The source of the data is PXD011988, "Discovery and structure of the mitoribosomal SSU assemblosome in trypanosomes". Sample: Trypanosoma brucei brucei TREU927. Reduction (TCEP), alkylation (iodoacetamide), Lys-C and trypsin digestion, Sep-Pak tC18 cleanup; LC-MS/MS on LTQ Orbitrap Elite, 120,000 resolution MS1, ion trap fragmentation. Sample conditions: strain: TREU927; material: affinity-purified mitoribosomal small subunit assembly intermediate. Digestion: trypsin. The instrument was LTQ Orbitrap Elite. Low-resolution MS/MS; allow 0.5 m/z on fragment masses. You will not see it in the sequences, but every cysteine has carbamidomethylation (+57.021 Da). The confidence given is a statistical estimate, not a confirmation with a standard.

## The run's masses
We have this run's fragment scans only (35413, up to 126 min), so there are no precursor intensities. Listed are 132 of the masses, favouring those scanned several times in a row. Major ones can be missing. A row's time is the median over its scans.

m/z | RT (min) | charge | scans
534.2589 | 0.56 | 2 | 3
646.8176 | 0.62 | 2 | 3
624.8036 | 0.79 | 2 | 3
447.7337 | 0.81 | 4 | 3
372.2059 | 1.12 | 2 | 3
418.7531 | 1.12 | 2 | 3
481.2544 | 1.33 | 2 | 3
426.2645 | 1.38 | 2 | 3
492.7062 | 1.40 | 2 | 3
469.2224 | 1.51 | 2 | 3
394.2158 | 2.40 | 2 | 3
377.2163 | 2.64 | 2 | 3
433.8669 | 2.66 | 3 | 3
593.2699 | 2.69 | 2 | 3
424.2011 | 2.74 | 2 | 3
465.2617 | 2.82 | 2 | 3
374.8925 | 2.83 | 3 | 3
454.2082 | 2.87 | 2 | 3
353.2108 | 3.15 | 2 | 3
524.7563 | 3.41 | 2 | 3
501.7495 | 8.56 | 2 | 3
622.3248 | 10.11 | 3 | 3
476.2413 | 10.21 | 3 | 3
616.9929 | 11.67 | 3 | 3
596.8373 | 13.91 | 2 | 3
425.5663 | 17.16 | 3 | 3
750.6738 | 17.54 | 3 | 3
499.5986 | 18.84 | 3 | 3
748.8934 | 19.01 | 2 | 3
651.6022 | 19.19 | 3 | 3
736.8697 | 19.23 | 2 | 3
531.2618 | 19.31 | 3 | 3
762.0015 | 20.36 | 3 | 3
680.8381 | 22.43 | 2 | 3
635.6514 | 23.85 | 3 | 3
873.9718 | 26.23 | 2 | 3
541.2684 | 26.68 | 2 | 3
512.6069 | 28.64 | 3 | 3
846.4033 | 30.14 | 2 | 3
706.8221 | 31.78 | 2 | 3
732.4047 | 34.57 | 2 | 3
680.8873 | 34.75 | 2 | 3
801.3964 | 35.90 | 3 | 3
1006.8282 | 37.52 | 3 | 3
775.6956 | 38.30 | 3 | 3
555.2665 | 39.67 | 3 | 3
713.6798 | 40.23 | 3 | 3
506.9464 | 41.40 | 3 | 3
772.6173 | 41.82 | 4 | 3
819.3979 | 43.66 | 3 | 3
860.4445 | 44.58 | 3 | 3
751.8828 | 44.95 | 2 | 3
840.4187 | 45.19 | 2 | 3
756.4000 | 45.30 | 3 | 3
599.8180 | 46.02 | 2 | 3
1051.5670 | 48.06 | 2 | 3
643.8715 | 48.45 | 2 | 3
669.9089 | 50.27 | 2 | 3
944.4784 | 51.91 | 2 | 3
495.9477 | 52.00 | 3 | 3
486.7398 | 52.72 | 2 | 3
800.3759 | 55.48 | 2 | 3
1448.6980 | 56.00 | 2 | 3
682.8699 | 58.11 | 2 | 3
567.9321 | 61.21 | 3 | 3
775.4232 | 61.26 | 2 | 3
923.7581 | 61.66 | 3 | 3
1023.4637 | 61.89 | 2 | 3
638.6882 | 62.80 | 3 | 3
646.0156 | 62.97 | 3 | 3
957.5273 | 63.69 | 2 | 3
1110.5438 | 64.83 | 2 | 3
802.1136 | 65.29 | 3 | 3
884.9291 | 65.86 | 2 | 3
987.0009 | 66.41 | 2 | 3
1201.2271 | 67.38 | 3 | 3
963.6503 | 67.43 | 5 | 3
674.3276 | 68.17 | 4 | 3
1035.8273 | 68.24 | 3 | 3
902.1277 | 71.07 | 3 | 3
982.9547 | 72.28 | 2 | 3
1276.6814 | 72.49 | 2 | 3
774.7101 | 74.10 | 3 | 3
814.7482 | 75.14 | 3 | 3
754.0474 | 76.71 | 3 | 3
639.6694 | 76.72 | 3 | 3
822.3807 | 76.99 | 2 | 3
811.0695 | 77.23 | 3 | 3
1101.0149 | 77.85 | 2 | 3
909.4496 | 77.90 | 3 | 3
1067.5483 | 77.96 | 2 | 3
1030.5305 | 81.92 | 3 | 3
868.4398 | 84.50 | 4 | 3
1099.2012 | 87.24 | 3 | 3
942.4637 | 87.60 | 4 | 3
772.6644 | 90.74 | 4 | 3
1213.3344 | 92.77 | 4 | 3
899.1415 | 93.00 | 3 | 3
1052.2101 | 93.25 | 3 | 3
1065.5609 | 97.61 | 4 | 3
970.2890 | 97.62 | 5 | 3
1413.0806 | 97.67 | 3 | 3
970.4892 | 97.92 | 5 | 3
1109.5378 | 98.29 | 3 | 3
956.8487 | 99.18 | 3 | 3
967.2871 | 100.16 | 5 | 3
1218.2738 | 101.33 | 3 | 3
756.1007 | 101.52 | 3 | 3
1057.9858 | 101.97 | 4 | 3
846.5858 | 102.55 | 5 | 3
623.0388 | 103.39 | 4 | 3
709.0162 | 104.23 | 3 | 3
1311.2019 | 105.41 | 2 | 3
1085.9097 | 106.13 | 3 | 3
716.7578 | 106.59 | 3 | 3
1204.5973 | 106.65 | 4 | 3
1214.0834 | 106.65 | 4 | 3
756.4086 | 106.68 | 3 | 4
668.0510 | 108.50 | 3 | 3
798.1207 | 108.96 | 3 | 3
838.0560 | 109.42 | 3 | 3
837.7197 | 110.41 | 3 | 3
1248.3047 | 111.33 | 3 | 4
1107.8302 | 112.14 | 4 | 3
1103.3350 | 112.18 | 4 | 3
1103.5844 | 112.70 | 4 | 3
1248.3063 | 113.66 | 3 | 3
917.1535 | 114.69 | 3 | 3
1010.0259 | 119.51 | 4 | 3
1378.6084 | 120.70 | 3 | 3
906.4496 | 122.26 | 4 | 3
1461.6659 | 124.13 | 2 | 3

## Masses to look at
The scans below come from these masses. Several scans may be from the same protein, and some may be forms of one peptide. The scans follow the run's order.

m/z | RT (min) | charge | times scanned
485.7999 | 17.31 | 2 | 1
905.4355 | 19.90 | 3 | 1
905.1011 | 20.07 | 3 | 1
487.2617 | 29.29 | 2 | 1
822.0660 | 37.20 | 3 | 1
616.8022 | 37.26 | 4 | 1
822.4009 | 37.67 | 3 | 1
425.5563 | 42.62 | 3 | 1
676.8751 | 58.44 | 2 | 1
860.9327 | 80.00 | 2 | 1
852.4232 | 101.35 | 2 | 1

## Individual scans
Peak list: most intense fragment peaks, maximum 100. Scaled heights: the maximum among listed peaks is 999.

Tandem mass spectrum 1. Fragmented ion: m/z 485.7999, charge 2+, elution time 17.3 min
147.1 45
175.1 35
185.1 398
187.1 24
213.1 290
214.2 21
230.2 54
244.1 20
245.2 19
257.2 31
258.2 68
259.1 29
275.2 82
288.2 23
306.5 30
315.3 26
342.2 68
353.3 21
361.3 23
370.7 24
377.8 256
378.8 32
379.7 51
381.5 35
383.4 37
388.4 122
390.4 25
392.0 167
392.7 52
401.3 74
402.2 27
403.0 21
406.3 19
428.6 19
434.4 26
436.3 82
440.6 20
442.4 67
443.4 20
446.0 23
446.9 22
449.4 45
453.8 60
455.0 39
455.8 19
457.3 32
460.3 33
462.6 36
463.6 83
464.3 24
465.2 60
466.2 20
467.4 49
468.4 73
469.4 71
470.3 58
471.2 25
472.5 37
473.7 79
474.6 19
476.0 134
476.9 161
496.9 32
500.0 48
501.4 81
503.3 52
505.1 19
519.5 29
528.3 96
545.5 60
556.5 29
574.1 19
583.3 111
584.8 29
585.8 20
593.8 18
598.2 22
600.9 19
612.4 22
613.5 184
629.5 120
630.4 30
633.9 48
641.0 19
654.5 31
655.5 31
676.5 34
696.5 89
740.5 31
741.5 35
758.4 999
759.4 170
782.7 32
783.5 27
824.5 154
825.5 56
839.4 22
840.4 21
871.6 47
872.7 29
Fragment annotation: y1 +K (147.1); y2 +Q (275.2); y3 +I (388.4); y4 +I (501.4); y5 +Q (629.5); y6 +E (758.4); y7 +I (871.6); y7^2 (436.3); b2 +VI (213.1); b3 +E (342.2); b5 +QI (583.3); b6 +I (696.5); b7 +Q (824.5); y2-H2O (257.2); y2-NH3 (258.2); y5-NH3 (612.4); a2 (185.1); p-H2O^2 (476.9); y5+i (630.4); y6+i (759.4); b7+i (825.5); y7+i (872.7)
Leading candidate: VIEQIIQK [99%]
From: SAM-dependent MTase RsmB/NOP-type domain-containing protein (Tb05.3C6.540, Q582C3)

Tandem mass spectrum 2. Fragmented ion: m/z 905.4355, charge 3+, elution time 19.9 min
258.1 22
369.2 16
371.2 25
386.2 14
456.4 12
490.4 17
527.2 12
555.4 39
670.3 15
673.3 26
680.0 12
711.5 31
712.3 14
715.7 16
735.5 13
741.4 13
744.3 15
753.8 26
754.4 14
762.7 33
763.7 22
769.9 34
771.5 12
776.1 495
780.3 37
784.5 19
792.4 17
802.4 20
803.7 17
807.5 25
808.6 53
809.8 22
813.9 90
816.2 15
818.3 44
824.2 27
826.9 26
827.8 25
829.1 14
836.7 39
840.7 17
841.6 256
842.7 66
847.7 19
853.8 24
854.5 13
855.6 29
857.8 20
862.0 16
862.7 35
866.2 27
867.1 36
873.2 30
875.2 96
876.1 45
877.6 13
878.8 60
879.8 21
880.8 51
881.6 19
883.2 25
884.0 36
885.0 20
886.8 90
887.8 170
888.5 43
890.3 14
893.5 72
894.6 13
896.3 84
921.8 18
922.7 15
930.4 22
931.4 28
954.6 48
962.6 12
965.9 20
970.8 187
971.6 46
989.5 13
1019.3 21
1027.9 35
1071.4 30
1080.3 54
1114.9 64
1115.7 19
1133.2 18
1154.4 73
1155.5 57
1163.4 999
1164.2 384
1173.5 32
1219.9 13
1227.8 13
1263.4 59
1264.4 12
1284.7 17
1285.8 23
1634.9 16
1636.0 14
Fragment annotation: y8 (855.6); y9 +V (954.6); y13^2 (711.5); y17^2 (970.8); y20^2 +SSN(deam) (1114.9); y21^2 +P (1163.4); y21^3 (776.1); y22^3 +L (813.9); b16^2 (880.8); b17^2 +V (930.4); b18^2 +A (965.9); b22^2 (1173.5); b3-H2O (258.1); b4-H2O (371.2); b24-H2O^3 (841.6)
Leading candidate: STSLPSSN(deam)PHFHHGCIVANDVSPPR [90%]
From: SAM-dependent MTase RsmB/NOP-type domain-containing protein (Tb05.3C6.540, Q582C3)

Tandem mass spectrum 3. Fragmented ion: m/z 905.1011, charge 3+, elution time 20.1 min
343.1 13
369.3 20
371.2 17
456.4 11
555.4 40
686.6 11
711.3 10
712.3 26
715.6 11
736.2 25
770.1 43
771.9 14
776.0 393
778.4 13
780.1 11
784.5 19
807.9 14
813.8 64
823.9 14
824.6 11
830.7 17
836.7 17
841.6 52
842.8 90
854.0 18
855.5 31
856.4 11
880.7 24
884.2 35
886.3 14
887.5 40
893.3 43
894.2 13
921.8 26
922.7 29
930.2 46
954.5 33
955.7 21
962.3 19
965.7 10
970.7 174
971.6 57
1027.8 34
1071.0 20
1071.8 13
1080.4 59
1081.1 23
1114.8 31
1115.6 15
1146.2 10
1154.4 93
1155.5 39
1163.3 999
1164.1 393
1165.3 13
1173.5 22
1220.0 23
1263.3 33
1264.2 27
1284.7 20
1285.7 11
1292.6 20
Compared with scan 2, the neutral mass is about 1.00 Da lighter. The peaks in common include scan 2's b16^2, b17^2, y8, y9, y17^2, y20^2, y21^2 and y21^3.
Fragment annotation: y8 (855.5); y9 +V (954.5); y17^2 (970.7); y18^2 +N (1027.8); y20^2 +SS (1114.8); y21^2 +P (1163.3); y21^3 (776.0); y23^2 +SL (1263.3); y23^3 (842.8); b16^2 (880.7); b17^2 +V (930.2); y21-H2O^2 or y21-NH3^2 (1154.4); y8+i (856.4); y9+i (955.7)
Leading candidate: STSLPSSNPHFHHGCIVANDVSPPR [99%]
From: SAM-dependent MTase RsmB/NOP-type domain-containing protein (Tb05.3C6.540, Q582C3)

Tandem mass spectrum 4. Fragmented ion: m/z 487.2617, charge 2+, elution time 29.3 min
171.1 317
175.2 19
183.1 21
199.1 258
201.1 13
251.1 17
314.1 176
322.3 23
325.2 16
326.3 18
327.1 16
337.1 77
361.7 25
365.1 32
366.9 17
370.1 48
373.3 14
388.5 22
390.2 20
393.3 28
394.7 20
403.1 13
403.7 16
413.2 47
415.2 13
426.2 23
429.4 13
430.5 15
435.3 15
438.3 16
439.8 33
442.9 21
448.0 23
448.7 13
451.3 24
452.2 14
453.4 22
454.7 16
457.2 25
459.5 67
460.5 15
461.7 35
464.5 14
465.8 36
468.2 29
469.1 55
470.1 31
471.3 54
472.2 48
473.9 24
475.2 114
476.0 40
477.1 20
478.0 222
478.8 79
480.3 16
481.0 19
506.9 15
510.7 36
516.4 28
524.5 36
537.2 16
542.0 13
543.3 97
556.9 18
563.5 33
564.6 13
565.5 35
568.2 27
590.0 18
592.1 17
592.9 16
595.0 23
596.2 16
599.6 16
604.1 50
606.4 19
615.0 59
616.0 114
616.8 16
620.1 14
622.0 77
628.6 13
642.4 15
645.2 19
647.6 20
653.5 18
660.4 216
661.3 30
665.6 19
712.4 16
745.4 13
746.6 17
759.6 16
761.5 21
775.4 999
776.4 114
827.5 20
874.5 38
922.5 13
Fragment annotation: y5 (660.4); y6 +D (775.4); y7 +V (874.5); b2 +VV (199.1); b3 +D (314.1); b7 (827.5); b4-H2O (393.3); a2 (171.1); p-H2O^2 (478.0); y5+i (661.3); y6+i (776.4)
Leading candidate: VVDPMWVK [85%]
From: SAM-dependent MTase RsmB/NOP-type domain-containing protein (Tb05.3C6.540, Q582C3)

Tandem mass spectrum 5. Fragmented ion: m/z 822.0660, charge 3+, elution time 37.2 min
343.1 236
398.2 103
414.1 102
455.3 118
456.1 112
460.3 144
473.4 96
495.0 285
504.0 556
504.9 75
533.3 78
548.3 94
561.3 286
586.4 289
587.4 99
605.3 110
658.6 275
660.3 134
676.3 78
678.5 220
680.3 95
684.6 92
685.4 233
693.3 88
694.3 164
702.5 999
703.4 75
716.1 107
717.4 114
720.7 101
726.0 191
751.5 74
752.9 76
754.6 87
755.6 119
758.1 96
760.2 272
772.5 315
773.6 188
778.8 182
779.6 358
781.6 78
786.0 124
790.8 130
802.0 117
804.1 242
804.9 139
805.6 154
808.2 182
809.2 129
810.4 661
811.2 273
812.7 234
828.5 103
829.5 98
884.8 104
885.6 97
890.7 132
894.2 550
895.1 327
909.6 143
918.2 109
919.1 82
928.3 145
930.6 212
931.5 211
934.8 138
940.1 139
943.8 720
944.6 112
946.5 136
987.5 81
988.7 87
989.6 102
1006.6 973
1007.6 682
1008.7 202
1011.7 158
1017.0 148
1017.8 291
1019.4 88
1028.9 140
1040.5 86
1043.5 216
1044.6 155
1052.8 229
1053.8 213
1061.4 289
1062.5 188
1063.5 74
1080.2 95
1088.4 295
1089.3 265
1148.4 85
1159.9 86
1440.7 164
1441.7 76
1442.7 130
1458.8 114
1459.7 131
Fragment annotation: y4 (473.4); y5 +L (586.4); y6 +V (685.4); y7 +S (772.5); y8 +H (909.6); y9 +P (1006.6); y9^2 (504.0); y13^2 (702.5); y14^2 +D (760.2); y15^2 +H (828.5); y16^2 +M (894.2); y17^2 +V (943.8); y18^2 +F (1017.0); y19^2 +A (1052.8); b9 (1061.4); b10 +S (1148.4); b12^2 +PN (680.3); b16^2 (890.7); b17^2 +V (940.1); y9-NH3 (989.6); b6-H2O (660.3); y4-H2O or y8^2 (455.3); b20^2 or y20^2 (1088.4); y5+i (587.4); y7+i (773.6); y9+i (1007.6); b9+i (1062.5)
Leading candidate: ECAAFVMHDSPNVPHSVLLANR [99%]
From: SAM-dependent MTase RsmB/NOP-type domain-containing protein (Tb05.3C6.540, Q582C3)

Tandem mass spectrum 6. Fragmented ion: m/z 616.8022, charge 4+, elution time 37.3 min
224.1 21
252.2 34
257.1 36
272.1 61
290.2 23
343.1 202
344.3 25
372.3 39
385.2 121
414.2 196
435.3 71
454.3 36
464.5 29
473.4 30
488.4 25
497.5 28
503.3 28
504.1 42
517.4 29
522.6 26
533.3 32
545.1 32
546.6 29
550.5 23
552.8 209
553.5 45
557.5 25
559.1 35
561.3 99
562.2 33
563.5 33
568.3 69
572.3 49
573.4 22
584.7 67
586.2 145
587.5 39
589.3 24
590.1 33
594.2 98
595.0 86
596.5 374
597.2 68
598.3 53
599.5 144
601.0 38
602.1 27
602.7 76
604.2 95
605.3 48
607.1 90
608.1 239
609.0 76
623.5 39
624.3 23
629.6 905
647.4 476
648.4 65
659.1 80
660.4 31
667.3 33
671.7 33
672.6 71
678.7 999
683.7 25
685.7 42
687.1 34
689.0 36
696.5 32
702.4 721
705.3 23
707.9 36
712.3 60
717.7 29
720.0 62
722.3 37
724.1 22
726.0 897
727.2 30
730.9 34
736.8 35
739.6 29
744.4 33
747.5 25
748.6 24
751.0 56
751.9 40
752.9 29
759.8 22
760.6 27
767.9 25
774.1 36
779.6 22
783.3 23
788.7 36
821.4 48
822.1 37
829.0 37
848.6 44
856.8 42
Fragment annotation: y4 (473.4); y5 +L (586.2); y12^2 (659.1); y15^3 +HDS (552.8); y16^3 +M (596.5); y17^3 +V (629.6); y18^3 +F (678.7); b16^3 (594.2); b4-H2O (414.2); b5-H2O (561.3); y13^2 or y19^3 (702.4); y20^3 or b20^3 (726.0); b5-H2O+i (562.2)
Leading candidate: ECAAFVMHDSPNVPHSVLLANR [99%]
From: SAM-dependent MTase RsmB/NOP-type domain-containing protein (Tb05.3C6.540, Q582C3)

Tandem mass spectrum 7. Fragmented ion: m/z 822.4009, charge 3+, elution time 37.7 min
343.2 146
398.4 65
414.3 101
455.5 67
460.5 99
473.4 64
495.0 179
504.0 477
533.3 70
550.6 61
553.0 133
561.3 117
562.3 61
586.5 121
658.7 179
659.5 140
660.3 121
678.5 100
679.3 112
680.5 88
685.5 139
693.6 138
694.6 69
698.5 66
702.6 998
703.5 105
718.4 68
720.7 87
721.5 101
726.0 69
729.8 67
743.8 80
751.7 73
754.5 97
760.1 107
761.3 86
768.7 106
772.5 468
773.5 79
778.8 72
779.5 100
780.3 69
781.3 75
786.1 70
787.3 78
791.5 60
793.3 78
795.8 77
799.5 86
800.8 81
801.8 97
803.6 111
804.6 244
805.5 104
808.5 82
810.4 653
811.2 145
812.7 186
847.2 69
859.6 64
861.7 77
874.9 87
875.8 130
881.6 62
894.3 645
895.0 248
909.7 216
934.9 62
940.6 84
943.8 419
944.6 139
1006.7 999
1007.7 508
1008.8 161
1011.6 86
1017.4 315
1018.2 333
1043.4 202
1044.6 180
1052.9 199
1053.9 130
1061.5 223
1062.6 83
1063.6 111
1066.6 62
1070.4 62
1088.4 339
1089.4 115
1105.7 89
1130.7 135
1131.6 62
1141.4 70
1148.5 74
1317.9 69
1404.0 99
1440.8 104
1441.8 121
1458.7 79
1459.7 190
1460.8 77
Relative to scan 6, the neutral mass is about 1.00 Da heavier. Recurring here: scan 6's y4, y5 and y12^2.
Fragment annotation: y4 (473.4); y5 +L (586.5); y6 +V (685.5); y7 +S (772.5); y8 +H (909.7); y9 +P (1006.7); y9^2 (504.0); y10 +V (1105.7); y12 +PN(deam) (1317.9); y12^2 (659.5); y16^2 (894.3); y17^2 +V (943.8); y18^2 +F (1017.4); b6 (678.5); b9 +MHD (1061.5); b10 +S (1148.5); b13 +PN(deam)V (1459.7); b17^2 (940.6); y7-H2O (754.5); y14-H2O^2 (751.7); b4-H2O (414.3); b5-H2O (561.3); b7-H2O (791.5); b13-H2O^2 (721.5); y7+i (773.5); y9+i (1007.7); b9+i (1062.6); b13+i (1460.8)
Leading candidate: ECAAFVMHDSPN(deam)VPHSVLLANR [55%] / ECAAFVMHDSPNVPHSVLLANR as its M+1 isotope [35%]
The 1 Da shift has two readings: isotope or deamidation.
From: SAM-dependent MTase RsmB/NOP-type domain-containing protein (Tb05.3C6.540, Q582C3)

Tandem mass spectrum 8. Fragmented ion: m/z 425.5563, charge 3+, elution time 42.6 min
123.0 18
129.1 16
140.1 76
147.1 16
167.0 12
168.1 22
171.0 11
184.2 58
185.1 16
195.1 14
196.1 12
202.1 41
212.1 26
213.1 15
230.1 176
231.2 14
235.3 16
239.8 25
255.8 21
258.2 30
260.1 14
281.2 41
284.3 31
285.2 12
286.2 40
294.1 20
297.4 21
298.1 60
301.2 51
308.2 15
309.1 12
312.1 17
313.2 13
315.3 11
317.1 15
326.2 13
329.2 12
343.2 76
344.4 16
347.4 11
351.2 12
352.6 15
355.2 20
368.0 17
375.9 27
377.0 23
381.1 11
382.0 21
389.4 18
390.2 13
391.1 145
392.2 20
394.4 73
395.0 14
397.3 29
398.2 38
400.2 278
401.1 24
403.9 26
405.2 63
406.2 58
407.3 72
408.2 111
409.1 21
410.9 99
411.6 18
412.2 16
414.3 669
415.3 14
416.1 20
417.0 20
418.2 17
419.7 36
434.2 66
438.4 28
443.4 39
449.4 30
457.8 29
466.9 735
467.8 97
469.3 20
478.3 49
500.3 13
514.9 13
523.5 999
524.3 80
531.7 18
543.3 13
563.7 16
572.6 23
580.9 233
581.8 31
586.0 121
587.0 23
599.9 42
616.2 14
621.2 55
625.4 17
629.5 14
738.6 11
Fragment annotation: y4 (478.3); y8^2 (466.9); y9^2 +I (523.5); y10^2 +D (580.9); b2 +ND (230.1); b3 +I (343.2); b4 +G (400.2); a2 (202.1); y3 or b7-NH3^2 (391.1); b4+i (401.1)
Leading candidate: NDIGHLFSPFK [99%]
From: SAM-dependent MTase RsmB/NOP-type domain-containing protein (Tb05.3C6.540, Q582C3)

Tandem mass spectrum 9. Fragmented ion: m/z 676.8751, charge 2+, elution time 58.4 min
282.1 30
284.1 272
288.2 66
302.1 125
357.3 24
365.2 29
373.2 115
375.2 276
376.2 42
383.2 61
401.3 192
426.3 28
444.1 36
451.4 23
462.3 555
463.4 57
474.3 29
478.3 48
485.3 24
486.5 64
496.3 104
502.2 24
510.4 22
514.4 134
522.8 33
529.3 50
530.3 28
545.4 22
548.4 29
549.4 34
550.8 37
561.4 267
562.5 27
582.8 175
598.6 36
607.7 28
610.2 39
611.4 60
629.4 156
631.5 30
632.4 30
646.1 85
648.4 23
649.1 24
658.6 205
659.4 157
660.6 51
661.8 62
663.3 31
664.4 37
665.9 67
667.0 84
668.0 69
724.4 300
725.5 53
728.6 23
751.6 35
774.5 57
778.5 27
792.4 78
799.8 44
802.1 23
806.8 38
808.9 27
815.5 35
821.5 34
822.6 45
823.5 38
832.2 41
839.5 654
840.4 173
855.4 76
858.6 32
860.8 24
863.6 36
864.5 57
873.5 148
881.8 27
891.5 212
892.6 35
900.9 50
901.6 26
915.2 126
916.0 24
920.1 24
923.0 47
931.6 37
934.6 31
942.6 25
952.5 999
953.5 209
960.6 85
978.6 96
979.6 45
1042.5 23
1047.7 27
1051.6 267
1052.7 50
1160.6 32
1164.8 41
Fragment annotation: y2 +LR (288.2); y3 +S (375.2); y4 +S (462.3); y5 +V (561.4); y6 +Y (724.4); y7 +D (839.5); y8 +L (952.5); y9 +V (1051.6); y10^2 +L (582.8); b3 +TSL (302.1); b4 +V (401.3); b5 +L (514.4); b6 +D (629.4); b7 +Y (792.4); b8 +V (891.5); b9 +S (978.6); y7-H2O (821.5); y8-H2O (934.6); b3-H2O (284.1); b4-H2O (383.2); b5-H2O (496.3); b6-H2O (611.4); b8-H2O (873.5); b9-H2O (960.6); b11-H2O (1160.6); a4 (373.2); y3+i (376.2); y4+i (463.4); y5+i (562.5); y6+i (725.5); y7+i (840.4); b8+i (892.6); y8+i (953.5); b9+i (979.6); y9+i (1052.7)
Leading candidate: TSLVLDYVSSLR [99%]
From: SAM-dependent MTase RsmB/NOP-type domain-containing protein (Tb05.3C6.540, Q582C3)

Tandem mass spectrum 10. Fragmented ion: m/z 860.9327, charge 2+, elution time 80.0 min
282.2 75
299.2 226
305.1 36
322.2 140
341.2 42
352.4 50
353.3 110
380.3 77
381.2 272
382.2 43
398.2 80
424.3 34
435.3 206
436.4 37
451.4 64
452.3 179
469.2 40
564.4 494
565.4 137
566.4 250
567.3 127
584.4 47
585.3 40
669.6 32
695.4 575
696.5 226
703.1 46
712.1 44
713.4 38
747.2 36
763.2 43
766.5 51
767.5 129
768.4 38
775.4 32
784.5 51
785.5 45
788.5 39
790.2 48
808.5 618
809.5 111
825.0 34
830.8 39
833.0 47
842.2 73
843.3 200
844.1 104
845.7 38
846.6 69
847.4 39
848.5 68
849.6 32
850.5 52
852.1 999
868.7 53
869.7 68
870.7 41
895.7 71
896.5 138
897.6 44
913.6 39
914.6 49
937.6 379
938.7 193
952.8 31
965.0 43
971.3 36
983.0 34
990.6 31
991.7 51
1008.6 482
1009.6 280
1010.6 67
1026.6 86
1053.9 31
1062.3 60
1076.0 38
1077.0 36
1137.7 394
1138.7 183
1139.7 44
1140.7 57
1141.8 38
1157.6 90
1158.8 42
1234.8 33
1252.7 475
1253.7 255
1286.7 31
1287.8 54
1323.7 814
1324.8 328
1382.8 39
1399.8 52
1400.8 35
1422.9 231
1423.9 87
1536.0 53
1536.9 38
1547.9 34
Fragment annotation: y2 +FR (322.2); y3 +L (435.3); y4 +E (564.4); y5 +M (695.4); y6 +L (808.5); y7 +E (937.6); y8 +A (1008.6); y9 +E (1137.7); y10 +D (1252.7); y11 +A (1323.7); y12 +V (1422.9); b3 +QGL (299.2); b4 +V (398.2); b6 +AD (584.4); b7 +E (713.4); b8 +A (784.5); b10 +EL (1026.6); b11 +M (1157.6); b12 +E (1286.7); b13 +L (1399.8); y2-NH3 (305.1); y8-H2O (990.6); b3-NH3 (282.2); b4-H2O (380.3); b4-NH3 (381.2); b5-H2O (451.4); b5-NH3 (452.3); b6-H2O (566.4); b8-H2O (766.5); b8-NH3 (767.5); b9-NH3 (896.5); p-H2O^2 (852.1); b4-NH3+i (382.2); y3+i (436.4); y4+i (565.4); y5+i (696.5); b8-NH3+i (768.4); y6+i (809.5); b9-NH3+i (897.6); y7+i (938.7); y8+i (1009.6); y9+i (1138.7); b11+i (1158.8); y10+i (1253.7); y11+i (1324.8); b13+i (1400.8); y12+i (1423.9)
Leading candidate: QGLVADEAELMELFR [99%]
From: SAM-dependent MTase RsmB/NOP-type domain-containing protein (Tb05.3C6.540, Q582C3)

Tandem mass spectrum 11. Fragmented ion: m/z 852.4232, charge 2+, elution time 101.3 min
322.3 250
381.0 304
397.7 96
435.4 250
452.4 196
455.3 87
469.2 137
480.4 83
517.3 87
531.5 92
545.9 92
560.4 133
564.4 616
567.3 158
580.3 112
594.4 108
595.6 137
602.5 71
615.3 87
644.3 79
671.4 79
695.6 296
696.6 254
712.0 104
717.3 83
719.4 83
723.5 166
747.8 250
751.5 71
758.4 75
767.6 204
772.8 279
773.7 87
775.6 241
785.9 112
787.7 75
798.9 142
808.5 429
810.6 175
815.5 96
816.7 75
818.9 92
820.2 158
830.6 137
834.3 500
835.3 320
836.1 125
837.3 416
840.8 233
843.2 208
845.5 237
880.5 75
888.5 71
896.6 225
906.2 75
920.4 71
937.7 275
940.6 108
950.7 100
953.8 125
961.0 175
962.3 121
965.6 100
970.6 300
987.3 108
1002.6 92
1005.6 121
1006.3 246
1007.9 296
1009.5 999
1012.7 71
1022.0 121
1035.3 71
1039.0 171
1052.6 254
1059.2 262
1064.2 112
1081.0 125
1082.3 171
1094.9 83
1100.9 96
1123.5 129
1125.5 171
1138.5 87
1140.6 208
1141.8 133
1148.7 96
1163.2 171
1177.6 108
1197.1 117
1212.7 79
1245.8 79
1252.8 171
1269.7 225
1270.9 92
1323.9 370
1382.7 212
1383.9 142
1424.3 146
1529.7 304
Compared with scan 10, the neutral mass is about 17.02 Da lighter. Recurring here: that scan's y2, y4, y5, y6, y7, y10 and y11. Moved by the same mass: scan 10's b4 to 381.0, b6 to 567.3, b8 to 767.6, b10 to 1009.5, b11 to 1140.6.
Fragment annotation: y2 +FR (322.3); y4 +EL (564.4); y5 +M (695.6); y6 +L (808.5); y7 +E (937.7); y10 +DEA (1252.8); y11 +A (1323.9); y12^2 +V (712.0); b4 (381.0); b5 +A (452.4); b6 +D (567.3); b8 +EA (767.6); b9 +E (896.6); b10 +L (1009.5); b11 +M (1140.6); b12 +E (1269.7); b13 +L (1382.7); b14 +F (1529.7); y7-NH3 (920.4); y3 or b5-NH3 (435.4); b12+i (1270.9)
Leading candidate: (pyro)-QGLVADEAELMELFR [90%]
From: SAM-dependent MTase RsmB/NOP-type domain-containing protein (Tb05.3C6.540, Q582C3)

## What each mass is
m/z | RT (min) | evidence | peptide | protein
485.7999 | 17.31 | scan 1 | VIEQIIQK | Tb05.3C6.540
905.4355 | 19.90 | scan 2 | STSLPSSN(deam)PHFHHGCIVANDVSPPR | Tb05.3C6.540
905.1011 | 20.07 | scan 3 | STSLPSSNPHFHHGCIVANDVSPPR | Tb05.3C6.540
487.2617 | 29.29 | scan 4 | VVDPMWVK | Tb05.3C6.540
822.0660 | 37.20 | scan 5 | ECAAFVMHDSPNVPHSVLLANR | Tb05.3C6.540
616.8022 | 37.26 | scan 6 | ECAAFVMHDSPNVPHSVLLANR | Tb05.3C6.540
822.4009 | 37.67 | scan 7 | ECAAFVMHDSPN(deam)VPHSVLLANR (uncertain) | Tb05.3C6.540
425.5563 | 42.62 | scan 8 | NDIGHLFSPFK | Tb05.3C6.540
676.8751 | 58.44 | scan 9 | TSLVLDYVSSLR | Tb05.3C6.540
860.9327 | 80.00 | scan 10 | QGLVADEAELMELFR | Tb05.3C6.540
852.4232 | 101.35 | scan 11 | (pyro)-QGLVADEAELMELFR | Tb05.3C6.540

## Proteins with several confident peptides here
- Scans 1, 2, 3, 4, 5, 6, 7, 8, 9, 10 and 11: 7 peptides of SAM-dependent MTase RsmB/NOP-type domain-containing protein (Tb05.3C6.540, Q582C3). These scans cover residues 17-27, 96-103, 117-124, 204-218, 259-280 and 325-361 of its 935 residues.